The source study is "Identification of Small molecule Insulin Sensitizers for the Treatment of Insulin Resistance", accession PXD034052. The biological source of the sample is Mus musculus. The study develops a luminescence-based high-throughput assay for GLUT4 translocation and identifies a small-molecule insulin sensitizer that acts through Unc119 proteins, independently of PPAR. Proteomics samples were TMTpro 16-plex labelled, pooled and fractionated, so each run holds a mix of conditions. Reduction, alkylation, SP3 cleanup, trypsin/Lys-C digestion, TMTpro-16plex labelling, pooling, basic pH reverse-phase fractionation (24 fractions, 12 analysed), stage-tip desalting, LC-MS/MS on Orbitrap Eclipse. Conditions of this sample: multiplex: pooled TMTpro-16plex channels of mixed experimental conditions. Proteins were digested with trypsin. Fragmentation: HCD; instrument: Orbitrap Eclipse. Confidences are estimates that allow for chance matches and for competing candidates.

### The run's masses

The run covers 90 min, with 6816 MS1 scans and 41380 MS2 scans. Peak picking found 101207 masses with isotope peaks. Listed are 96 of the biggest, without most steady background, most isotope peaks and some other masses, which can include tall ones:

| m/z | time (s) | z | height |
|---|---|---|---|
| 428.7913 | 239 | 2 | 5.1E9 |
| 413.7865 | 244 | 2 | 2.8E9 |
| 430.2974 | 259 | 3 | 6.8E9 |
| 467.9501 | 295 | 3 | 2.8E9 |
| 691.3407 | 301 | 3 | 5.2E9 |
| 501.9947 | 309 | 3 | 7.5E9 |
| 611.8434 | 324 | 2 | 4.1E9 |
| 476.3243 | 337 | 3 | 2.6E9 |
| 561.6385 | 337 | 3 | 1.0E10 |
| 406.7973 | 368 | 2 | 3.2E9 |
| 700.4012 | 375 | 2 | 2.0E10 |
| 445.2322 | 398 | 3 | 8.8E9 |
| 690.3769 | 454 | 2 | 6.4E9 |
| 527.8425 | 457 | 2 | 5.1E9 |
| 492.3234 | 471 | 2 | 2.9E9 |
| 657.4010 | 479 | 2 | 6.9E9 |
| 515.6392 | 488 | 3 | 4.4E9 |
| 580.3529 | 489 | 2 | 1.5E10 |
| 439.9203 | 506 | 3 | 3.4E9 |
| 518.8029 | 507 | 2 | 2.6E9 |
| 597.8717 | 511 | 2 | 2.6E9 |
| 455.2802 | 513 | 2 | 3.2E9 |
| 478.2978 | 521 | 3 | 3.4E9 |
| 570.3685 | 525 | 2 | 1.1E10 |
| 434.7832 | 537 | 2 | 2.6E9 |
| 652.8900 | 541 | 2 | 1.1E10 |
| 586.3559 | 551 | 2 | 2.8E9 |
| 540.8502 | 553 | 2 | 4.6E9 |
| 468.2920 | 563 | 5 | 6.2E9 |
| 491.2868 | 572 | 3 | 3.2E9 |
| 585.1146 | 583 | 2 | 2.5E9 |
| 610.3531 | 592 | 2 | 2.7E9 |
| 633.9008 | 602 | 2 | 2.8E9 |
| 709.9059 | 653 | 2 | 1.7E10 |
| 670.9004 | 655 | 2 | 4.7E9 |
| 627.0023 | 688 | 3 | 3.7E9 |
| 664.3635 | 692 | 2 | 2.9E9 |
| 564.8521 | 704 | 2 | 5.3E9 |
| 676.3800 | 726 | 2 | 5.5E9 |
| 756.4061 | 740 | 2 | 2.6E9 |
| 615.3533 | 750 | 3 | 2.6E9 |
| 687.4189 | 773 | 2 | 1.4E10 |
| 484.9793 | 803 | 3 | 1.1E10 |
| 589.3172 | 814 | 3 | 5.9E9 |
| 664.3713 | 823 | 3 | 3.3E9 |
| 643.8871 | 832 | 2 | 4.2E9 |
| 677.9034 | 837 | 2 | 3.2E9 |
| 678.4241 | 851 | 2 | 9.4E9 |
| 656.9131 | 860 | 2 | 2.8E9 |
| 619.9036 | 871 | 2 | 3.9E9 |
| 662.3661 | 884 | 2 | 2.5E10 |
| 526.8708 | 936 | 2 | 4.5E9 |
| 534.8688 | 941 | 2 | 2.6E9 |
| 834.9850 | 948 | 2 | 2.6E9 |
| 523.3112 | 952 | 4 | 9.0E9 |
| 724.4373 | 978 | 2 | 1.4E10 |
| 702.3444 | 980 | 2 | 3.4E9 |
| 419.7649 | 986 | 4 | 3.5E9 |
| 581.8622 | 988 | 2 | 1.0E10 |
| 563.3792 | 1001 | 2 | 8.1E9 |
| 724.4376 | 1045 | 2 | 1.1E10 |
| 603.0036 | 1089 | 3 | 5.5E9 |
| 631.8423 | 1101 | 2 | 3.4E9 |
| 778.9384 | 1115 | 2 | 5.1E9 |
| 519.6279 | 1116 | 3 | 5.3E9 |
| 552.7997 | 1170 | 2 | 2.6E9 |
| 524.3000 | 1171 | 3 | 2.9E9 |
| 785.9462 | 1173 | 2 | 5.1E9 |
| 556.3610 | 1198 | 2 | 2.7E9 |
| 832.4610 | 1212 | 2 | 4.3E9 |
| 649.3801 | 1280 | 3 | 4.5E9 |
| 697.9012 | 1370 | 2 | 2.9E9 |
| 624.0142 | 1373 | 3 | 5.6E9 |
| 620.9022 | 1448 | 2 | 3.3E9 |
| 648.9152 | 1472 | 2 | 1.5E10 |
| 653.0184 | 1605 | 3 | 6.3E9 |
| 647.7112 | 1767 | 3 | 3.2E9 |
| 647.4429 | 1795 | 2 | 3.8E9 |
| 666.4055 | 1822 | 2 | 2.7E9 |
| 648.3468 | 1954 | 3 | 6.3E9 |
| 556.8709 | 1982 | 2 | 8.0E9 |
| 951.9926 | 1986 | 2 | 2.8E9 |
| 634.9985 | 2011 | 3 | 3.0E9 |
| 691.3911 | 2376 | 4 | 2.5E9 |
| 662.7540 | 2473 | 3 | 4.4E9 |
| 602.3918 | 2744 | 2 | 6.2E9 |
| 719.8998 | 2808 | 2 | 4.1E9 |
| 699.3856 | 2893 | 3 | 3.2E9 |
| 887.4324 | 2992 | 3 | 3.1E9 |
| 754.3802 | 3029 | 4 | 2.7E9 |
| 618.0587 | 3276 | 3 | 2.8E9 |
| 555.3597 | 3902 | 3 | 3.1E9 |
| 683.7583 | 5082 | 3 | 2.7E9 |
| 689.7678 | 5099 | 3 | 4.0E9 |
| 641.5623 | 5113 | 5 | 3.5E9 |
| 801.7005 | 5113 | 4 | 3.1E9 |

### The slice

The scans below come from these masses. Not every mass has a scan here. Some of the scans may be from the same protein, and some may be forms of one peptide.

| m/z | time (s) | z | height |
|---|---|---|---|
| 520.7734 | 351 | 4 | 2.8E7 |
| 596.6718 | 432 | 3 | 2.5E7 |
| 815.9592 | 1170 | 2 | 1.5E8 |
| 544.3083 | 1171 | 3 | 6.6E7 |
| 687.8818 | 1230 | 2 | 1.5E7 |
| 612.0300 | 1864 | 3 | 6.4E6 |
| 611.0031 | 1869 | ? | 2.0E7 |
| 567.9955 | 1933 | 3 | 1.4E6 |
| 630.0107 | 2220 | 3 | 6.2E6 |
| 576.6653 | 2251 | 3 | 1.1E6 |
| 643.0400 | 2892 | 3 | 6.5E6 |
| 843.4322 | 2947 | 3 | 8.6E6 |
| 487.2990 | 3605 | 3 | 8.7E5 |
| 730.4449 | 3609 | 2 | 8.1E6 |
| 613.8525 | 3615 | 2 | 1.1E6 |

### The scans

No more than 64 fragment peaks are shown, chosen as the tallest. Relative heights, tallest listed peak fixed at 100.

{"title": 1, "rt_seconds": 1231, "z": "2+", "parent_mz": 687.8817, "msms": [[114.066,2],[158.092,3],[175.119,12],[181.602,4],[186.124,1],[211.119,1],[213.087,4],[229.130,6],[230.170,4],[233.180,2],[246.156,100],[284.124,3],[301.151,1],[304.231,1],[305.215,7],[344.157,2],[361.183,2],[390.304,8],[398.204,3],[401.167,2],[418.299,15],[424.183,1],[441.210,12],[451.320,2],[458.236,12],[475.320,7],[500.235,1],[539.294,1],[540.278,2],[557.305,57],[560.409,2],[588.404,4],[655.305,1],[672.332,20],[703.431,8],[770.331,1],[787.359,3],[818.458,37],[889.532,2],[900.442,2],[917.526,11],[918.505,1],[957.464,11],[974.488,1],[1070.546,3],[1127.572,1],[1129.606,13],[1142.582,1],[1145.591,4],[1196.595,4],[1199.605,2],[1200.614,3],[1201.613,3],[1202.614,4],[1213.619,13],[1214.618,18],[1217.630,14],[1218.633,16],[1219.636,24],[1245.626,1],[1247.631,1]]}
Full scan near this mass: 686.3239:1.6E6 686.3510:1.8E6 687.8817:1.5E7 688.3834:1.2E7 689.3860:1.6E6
ID: (+304.21)-IGIDDVPDAR (secure, 99%)
Annotated peaks: {"y1-NH3": 158.092, "y1": 175.119, "internal PD": 213.087, "y2-NH3": 229.130, "y2": 246.156, "internal PDA": 284.124, "intact tag": 305.215, "y3-NH3": 344.157, "y3": 361.183, "a1": 390.304, "internal GIDD": 401.167, "b1": 418.299, "y4-NH3": 441.210, "y4": 458.236, "b2": 475.320, "y5-H2O": 539.294, "y5-NH3": 540.278, "y5": 557.305, "a3": 560.409, "b3": 588.404, "y6-NH3": 655.305, "y6": 672.332, "b4": 703.431, "y7-NH3": 770.331, "y7": 787.359, "b5": 818.458, "a6": 889.532, "y8": 900.442, "b6": 917.526, "y9": 957.464, "b8": 1129.606}

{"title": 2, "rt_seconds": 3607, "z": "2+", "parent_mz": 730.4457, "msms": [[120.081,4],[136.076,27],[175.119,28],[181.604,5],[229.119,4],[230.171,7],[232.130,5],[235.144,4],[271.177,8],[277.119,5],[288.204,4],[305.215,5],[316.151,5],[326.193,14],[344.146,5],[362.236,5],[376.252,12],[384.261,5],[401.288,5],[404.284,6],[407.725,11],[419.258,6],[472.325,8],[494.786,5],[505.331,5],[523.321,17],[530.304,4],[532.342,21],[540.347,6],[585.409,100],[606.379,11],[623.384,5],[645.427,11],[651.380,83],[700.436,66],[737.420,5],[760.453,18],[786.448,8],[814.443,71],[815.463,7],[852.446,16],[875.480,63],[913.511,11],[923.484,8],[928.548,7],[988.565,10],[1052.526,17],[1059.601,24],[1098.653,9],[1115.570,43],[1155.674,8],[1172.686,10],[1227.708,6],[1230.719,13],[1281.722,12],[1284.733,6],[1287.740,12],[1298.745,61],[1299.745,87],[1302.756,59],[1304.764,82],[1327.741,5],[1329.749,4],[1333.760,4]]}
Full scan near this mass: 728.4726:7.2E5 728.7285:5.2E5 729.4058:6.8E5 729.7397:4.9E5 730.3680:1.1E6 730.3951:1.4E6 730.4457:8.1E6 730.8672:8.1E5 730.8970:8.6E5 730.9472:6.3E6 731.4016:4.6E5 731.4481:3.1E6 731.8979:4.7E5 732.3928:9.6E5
ID: (+304.21)-GGLIDDIALIR (secure, 99%)
Annotated peaks: {"y1": 175.119, "y2-NH3": 271.177, "y2": 288.204, "intact tag": 305.215, "internal IDD": 344.146, "b1": 362.236, "y3-NH3": 384.261, "y3": 401.288, "b2": 419.258, "y4": 472.325, "b3": 532.342, "y5": 585.409, "b4": 645.427, "y6": 700.436, "b5": 760.453, "y7": 815.463, "b6": 875.480, "y8": 928.548, "b7": 988.565, "b8": 1059.601, "y10": 1098.653, "b9": 1172.686}

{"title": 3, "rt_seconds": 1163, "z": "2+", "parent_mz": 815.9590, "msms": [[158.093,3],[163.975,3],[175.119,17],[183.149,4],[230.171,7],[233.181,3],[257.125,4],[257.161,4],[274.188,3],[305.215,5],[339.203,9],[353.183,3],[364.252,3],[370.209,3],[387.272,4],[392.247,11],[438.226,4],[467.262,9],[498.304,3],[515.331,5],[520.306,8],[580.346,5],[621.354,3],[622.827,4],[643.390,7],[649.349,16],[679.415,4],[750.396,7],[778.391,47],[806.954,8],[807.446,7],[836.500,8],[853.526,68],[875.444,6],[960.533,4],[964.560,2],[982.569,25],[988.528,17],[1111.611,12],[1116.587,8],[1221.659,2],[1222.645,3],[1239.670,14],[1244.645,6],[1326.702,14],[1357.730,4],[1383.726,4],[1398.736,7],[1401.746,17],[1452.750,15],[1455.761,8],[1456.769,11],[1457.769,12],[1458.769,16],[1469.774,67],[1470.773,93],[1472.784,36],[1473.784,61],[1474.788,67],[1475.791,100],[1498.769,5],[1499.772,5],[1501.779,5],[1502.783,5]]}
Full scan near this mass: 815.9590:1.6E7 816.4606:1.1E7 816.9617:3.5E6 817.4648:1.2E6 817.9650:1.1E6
ID: (+304.21)-SQEEPIQQLVR (secure, 99%)
Annotated peaks: {"y1-NH3": 158.093, "y1": 175.119, "y2-NH3": 257.161, "y2": 274.188, "intact tag": 305.215, "internal PIQ": 339.203, "a1": 364.252, "internal IQQ": 370.209, "y3": 387.272, "b1": 392.247, "internal PIQQ": 467.262, "y4-NH3": 498.304, "y4": 515.331, "b2": 520.306, "internal PIQQL": 580.346, "a3": 621.354, "y5": 643.390, "b3": 649.349, "internal PIQQLV": 679.415, "a4": 750.396, "b4": 778.391, "precursor-H2O 2+": 806.954, "precursor-NH3 2+": 807.446, "y7-NH3": 836.500, "y7": 853.526, "b5": 875.444, "a6": 960.533, "y8-H2O": 964.560, "y8": 982.569, "b6": 988.528, "y9": 1111.611, "b7": 1116.587, "y10-H2O": 1221.659, "y10-NH3": 1222.645, "y10": 1239.670, "b8": 1244.645, "b9": 1357.730}

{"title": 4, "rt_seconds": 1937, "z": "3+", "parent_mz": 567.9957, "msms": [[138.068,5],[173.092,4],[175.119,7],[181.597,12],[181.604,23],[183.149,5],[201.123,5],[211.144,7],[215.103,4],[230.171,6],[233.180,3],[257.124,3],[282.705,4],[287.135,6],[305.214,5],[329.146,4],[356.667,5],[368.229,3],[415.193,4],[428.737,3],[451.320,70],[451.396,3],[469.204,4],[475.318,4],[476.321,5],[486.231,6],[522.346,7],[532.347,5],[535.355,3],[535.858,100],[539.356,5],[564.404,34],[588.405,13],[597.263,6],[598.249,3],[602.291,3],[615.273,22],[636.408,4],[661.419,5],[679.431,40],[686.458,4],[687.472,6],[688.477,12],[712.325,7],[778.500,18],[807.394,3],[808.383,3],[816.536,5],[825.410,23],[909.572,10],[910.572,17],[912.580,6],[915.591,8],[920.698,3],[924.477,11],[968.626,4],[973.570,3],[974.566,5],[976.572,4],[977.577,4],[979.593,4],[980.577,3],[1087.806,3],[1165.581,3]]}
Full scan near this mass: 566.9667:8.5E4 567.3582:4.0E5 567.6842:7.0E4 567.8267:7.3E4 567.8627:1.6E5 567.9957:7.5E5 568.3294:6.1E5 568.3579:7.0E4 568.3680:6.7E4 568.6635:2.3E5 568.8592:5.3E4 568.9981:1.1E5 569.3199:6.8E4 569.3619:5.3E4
ID: TGQQAEPLVVDLK(+304.21) (secure, 99%)
Annotated peaks: {"internal PL-CO": 183.149, "internal PL": 211.144, "internal VD": 215.103, "internal QQ": 257.124, "y2 2+": 282.705, "b3": 287.135, "intact tag": 305.214, "internal QAE": 329.146, "b4": 415.193, "y1": 451.320, "b5-NH3": 469.204, "b5": 486.231, "y7-H2O 2+": 535.355, "y2": 564.404, "b6-H2O": 597.263, "b6-NH3": 598.249, "b6": 615.273, "y3-H2O": 661.419, "y3": 679.431, "b7": 712.325, "y4": 778.500, "b8-H2O": 807.394, "b8-NH3": 808.383, "b8": 825.410, "b9": 924.477}

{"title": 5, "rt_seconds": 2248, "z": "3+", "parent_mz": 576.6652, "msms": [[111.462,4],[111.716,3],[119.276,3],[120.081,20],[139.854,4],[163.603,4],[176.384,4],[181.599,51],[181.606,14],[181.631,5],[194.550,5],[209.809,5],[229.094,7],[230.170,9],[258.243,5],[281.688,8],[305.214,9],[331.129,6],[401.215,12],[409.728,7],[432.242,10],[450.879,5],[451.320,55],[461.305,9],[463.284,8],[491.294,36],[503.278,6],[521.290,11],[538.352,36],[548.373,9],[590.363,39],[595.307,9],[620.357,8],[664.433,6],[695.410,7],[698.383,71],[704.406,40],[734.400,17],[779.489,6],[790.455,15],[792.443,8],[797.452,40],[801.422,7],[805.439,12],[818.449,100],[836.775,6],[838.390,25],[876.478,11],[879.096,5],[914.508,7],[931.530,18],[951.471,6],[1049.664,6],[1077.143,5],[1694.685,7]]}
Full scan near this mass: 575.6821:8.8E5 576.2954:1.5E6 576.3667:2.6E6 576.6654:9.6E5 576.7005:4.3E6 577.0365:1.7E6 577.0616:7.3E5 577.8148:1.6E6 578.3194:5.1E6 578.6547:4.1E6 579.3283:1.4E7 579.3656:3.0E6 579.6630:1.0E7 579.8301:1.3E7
ID: (+304.21)-WVNNIVC(+57.02)SK(+304.21) (secure, 99%)
Annotated peaks: {"internal NN": 229.094, "intact tag": 305.214, "y1": 451.320, "b1": 491.294, "y2": 538.352, "b2": 590.363, "y3": 698.383, "b3": 704.406, "a4": 790.455, "y4": 797.452, "b4-NH3": 801.422, "b4": 818.449, "b5-NH3": 914.508, "b5": 931.530}

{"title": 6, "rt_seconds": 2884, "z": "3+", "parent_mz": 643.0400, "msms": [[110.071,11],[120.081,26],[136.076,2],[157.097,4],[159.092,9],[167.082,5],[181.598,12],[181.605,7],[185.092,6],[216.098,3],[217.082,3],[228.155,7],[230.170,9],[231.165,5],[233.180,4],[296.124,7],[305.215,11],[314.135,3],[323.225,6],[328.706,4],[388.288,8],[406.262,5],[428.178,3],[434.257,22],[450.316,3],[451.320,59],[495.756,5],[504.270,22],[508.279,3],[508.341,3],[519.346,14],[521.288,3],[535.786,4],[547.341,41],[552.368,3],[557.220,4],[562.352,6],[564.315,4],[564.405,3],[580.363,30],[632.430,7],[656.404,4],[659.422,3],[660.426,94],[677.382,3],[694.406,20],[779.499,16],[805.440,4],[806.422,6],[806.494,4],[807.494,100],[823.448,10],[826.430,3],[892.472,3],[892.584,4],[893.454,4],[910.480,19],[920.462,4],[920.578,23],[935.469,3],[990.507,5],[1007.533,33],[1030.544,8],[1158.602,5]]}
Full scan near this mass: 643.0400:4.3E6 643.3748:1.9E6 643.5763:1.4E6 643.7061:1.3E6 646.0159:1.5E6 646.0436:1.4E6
ID: (+304.21)-EILFIPSENEK(+304.21) (secure, 99%)
Annotated peaks: {"Imm-F": 120.081, "internal PS-CO": 157.097, "internal PS-H2O": 167.082, "internal PS": 185.092, "internal SE": 217.082, "internal PSE-H2O": 296.124, "intact tag": 305.215, "internal PSE": 314.135, "a1": 406.262, "internal PSEN": 428.178, "b1": 434.257, "y1": 451.320, "y6-NH3 2+": 495.756, "y6 2+": 504.270, "a2": 519.346, "b2": 547.341, "internal PSENE": 557.220, "y2-H2O": 562.352, "y2": 580.363, "a3": 632.430, "b3": 660.426, "y3-NH3": 677.382, "y3": 694.406, "a4": 779.499, "y4-H2O": 805.440, "y4-NH3": 806.422, "b4": 807.494, "y4": 823.448, "y5-H2O": 892.472, "a5": 892.584, "y5-NH3": 893.454, "y5": 910.480, "b5": 920.578, "y6-NH3": 990.507, "y6": 1007.533}

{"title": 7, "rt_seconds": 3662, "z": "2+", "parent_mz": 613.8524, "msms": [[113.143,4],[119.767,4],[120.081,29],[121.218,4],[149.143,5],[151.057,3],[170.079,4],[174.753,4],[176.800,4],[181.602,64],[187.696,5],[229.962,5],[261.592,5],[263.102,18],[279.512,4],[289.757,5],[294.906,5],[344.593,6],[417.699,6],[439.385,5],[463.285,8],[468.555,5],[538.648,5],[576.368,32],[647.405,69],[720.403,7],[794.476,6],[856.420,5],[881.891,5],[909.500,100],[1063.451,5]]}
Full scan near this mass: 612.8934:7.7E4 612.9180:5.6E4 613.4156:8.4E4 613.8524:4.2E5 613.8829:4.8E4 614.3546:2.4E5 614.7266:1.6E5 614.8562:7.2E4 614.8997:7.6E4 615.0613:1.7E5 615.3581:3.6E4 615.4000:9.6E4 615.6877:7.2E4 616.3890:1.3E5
ID: (+304.21)-ASLAFDLVS (probable, 95%)
Annotated peaks: {"Imm-F": 120.081, "internal FD": 263.102, "b2": 463.285, "b3": 576.368, "b4": 647.405, "b5": 794.476, "b6": 909.500}

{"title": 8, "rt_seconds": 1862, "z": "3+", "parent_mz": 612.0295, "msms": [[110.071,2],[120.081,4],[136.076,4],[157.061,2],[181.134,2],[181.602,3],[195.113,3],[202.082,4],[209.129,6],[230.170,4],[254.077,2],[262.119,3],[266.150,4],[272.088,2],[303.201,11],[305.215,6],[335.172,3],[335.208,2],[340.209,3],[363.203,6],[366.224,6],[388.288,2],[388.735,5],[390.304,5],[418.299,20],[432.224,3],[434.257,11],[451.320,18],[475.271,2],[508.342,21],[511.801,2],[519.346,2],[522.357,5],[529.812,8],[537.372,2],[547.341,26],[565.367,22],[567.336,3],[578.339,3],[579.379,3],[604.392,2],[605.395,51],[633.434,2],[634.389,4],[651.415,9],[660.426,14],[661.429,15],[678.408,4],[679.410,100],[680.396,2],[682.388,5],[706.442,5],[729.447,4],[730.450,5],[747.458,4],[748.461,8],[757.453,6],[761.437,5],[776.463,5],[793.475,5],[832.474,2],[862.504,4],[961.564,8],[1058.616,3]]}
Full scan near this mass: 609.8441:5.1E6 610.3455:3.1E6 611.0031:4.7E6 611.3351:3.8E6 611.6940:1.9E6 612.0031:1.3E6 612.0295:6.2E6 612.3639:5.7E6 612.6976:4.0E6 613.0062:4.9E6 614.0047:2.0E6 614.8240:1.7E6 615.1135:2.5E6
ID: (+304.21)-LFNPPPASTPGK(+304.21) (secure, 99%)
Annotated peaks: {"Imm-F": 120.081, "internal PP": 195.113, "internal FN": 262.119, "internal PPA": 266.150, "y3 2+": 303.201, "intact tag": 305.215, "internal PPPA": 363.203, "a1": 390.304, "b1": 418.299, "y1": 451.320, "y2": 508.342, "y8 2+": 529.812, "a2": 537.372, "b2": 565.367, "y9 2+": 578.339, "y3": 605.395, "a3": 651.415, "b3": 679.410, "y4": 706.442, "b4": 776.463, "y5": 793.475, "y7": 961.564, "y8": 1058.616}

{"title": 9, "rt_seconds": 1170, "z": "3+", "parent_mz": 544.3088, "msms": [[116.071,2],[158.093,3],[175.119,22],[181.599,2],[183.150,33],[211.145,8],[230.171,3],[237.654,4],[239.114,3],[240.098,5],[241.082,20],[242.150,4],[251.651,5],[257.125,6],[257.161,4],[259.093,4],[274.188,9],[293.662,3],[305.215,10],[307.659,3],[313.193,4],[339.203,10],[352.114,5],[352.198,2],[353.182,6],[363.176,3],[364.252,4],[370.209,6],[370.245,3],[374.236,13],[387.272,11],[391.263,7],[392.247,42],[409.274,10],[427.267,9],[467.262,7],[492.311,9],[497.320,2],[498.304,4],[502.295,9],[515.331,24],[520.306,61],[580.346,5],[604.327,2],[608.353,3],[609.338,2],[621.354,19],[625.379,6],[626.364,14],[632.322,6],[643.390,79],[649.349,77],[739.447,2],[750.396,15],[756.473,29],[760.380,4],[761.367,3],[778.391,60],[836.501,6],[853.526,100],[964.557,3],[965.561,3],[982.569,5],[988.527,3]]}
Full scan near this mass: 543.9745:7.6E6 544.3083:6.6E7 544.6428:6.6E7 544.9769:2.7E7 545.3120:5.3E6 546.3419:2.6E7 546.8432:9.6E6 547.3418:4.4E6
Same neutral mass as scan 3, at another charge and at about the same time. Recurring here: that scan's b6, y1, y2, y3, y4, y5, y7 and y8.
ID: (+304.21)-SQEEPIQQLVR (secure, 99%)
Annotated peaks: {"y1-NH3": 158.093, "y1": 175.119, "internal PI-CO": 183.150, "internal PI": 211.145, "internal EE-H2O": 241.082, "internal IQ": 242.150, "internal QQ": 257.125, "y2-NH3": 257.161, "internal EE": 259.093, "y2": 274.188, "intact tag": 305.215, "internal PIQ": 339.203, "a1": 364.252, "internal IQQ": 370.209, "y3-NH3": 370.245, "y3": 387.272, "b1": 392.247, "y7 2+": 427.267, "internal PIQQ": 467.262, "a2": 492.311, "y4-H2O": 497.320, "y4-NH3": 498.304, "b2-H2O": 502.295, "y4": 515.331, "b2": 520.306, "internal PIQQL": 580.346, "a3": 621.354, "y5-NH3": 626.364, "b3-NH3": 632.322, "y5": 643.390, "b3": 649.349, "y6-NH3": 739.447, "a4": 750.396, "y6": 756.473, "b4-H2O": 760.380, "b4-NH3": 761.367, "b4": 778.391, "y7-NH3": 836.501, "y7": 853.526, "y8-H2O": 964.557, "y8-H2O iso1": 965.561, "y8": 982.569, "b6": 988.527}

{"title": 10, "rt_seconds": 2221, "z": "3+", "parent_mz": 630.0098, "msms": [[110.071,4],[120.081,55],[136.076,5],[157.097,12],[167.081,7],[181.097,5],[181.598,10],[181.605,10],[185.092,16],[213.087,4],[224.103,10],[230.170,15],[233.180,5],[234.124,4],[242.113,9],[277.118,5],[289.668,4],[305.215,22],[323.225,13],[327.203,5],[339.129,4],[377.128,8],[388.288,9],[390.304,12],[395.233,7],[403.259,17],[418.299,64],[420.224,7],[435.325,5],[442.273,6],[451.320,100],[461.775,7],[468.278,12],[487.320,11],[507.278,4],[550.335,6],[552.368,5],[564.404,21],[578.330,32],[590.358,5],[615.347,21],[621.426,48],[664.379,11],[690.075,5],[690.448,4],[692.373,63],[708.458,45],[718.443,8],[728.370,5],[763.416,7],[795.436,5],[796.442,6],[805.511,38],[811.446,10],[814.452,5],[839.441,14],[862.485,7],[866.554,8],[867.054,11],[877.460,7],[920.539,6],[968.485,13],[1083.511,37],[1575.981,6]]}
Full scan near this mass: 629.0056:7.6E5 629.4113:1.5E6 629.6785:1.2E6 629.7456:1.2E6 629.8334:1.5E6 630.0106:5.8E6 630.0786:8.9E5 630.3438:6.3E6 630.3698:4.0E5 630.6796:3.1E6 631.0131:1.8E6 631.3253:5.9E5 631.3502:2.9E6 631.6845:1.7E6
ID: (+304.21)-LC(+57.02)NFEDPSGLK(+304.21) (secure, 99%)
Annotated peaks: {"Imm-F": 120.081, "internal PS-CO": 157.097, "internal PS-H2O": 167.081, "internal PS": 185.092, "internal DP": 213.087, "internal PSG-H2O": 224.103, "internal PSG": 242.113, "internal FE": 277.118, "intact tag": 305.215, "a1": 390.304, "y5 2+": 403.259, "b1": 418.299, "y1": 451.320, "a2": 550.335, "y2": 564.404, "b2": 578.330, "y3": 621.426, "a3": 664.379, "y4-H2O": 690.448, "b3": 692.373, "y4": 708.458, "y5": 805.511, "a4": 811.446, "b4": 839.441, "y6": 920.539, "b5": 968.485, "b6": 1083.511}

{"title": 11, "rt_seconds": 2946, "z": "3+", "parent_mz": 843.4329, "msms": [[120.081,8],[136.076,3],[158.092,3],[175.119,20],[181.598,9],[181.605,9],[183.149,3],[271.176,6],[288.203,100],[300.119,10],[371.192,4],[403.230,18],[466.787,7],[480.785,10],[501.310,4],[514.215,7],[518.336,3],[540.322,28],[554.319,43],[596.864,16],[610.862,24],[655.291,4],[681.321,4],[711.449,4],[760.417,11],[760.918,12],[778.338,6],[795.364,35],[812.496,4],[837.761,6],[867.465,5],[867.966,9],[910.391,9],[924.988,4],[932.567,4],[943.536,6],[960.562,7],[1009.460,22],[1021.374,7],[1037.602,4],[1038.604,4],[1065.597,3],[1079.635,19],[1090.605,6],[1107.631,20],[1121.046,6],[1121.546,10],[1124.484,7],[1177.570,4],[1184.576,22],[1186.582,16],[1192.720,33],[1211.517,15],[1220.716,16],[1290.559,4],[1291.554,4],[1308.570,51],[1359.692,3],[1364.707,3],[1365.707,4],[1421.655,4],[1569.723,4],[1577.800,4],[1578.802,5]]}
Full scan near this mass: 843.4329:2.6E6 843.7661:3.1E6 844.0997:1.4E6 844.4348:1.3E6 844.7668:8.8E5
ID: (+304.21)-GRPITMFIPSDVDNYDDIR (secure, 99%)
Annotated peaks: {"Imm-F": 120.081, "Imm-Y": 136.076, "y1-NH3": 158.092, "y1": 175.119, "y2-NH3": 271.176, "y2": 288.203, "internal PSD": 300.119, "y3": 403.230, "b6 2+": 480.785, "b2-NH3": 501.310, "internal PSDVD": 514.215, "b2": 518.336, "b7 2+": 554.319, "b8 2+": 610.862, "y5": 681.321, "b4-NH3": 711.449, "b11 2+": 760.417, "b11 2+ iso1": 760.918, "y6-NH3": 778.338, "y6": 795.364, "b5-NH3": 812.496, "precursor-NH3 3+": 837.761, "b13 2+": 867.465, "b13 2+ iso1": 867.966, "y7": 910.391, "a6": 932.567, "b6-NH3": 943.536, "b6": 960.562, "y8": 1009.460, "a7": 1079.635, "b7-NH3": 1090.605, "b7": 1107.631, "b17 2+": 1121.046, "b17 2+ iso1": 1121.546, "y9": 1124.484, "a8": 1192.720, "y10": 1211.517, "b8": 1220.716, "y11-H2O": 1290.559, "y11-NH3": 1291.554, "y11": 1308.570, "y12": 1421.655}

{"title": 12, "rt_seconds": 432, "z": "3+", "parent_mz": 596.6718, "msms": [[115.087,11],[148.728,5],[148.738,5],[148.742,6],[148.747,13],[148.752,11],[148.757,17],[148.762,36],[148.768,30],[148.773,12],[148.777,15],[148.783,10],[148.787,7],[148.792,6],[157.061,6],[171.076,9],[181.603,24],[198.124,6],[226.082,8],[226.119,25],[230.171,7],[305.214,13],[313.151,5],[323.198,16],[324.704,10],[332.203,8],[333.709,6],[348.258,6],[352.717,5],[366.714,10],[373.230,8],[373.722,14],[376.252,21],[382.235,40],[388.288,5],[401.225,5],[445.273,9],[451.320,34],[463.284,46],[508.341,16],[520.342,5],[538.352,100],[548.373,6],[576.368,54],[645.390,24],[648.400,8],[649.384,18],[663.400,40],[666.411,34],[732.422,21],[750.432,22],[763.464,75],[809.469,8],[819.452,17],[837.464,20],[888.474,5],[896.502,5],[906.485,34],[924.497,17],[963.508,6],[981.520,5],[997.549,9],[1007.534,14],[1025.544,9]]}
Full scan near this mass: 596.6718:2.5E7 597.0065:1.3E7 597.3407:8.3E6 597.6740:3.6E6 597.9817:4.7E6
ID: (+304.21)-ASLSSSSTPQSK(+304.21) (secure, 99%)
Annotated peaks: {"internal PQ-CO": 198.124, "internal PQ": 226.119, "intact tag": 305.214, "internal PQS": 313.151, "y3-H2O 2+": 324.704, "y3 2+": 333.709, "a1": 348.258, "y4-H2O 2+": 373.230, "y4-NH3 2+": 373.722, "b1": 376.252, "y4 2+": 382.235, "b2-H2O": 445.273, "y1": 451.320, "b2": 463.284, "y2-H2O": 520.342, "y2": 538.352, "a3": 548.373, "b3": 576.368, "b4-H2O": 645.390, "y3-H2O": 648.400, "y3-NH3": 649.384, "b4": 663.400, "y3": 666.411, "b5-H2O": 732.422, "b5": 750.432, "y4": 763.464, "a6": 809.469, "b6-H2O": 819.452, "b6": 837.464, "a7": 896.502, "b7-H2O": 906.485, "b7": 924.497, "a8": 997.549, "b8-H2O": 1007.534, "b8": 1025.544}

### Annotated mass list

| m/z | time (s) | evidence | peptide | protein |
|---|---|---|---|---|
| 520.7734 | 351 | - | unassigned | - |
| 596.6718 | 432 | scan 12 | (+304.21)-ASLSSSSTPQSK(+304.21) | Dab2 |
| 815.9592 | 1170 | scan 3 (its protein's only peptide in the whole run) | (+304.21)-SQEEPIQQLVR | Slc7a6os (rests on one peptide) |
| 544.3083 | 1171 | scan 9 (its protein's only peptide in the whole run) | (+304.21)-SQEEPIQQLVR | Slc7a6os (rests on one peptide) |
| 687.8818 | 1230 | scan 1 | (+304.21)-IGIDDVPDAR | Dab2 |
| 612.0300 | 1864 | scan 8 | (+304.21)-LFNPPPASTPGK(+304.21) | Tapt1 |
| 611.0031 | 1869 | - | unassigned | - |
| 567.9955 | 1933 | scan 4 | TGQQAEPLVVDLK(+304.21) | Dab2 |
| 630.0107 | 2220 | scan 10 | (+304.21)-LC(+57.02)NFEDPSGLK(+304.21) | Kctd9 |
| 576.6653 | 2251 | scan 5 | (+304.21)-WVNNIVC(+57.02)SK(+304.21) | Ngly1 |
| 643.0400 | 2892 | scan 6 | (+304.21)-EILFIPSENEK(+304.21) | Ngly1 |
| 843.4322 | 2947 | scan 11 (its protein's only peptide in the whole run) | (+304.21)-GRPITMFIPSDVDNYDDIR | Eml4 (rests on one peptide) |
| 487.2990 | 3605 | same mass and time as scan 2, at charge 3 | (+304.21)-GGLIDDIALIR | Kctd9 |
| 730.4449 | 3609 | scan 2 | (+304.21)-GGLIDDIALIR | Kctd9 |
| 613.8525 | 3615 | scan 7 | (+304.21)-ASLAFDLVS | Tapt1 |

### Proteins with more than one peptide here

- Scans 1, 4 and 12: 3 peptides of Disabled homolog 2 (Dab2, P98078). These scans cover residues 55-64, 151-163 and 322-333 of its 766 residues.
- Scans 2 and 10: 2 peptides of BTB/POZ domain-containing protein KCTD9 (Kctd9, Q80UN1). These scans cover residues 47-57 and 242-252 of its 339 residues.
- Scans 5 and 6: 2 peptides of Peptide-N(4)-(N-acetyl-beta-glucosaminyl)asparagine amidase (Ngly1, Q9JI78). These scans cover residues 241-249 and 475-485 of its 651 residues.
- Scans 7 and 8: 2 peptides of Transmembrane anterior posterior transformation protein 1 (Tapt1, Q4VBD2). These scans cover residues 373-381 and 464-475 of its 564 residues.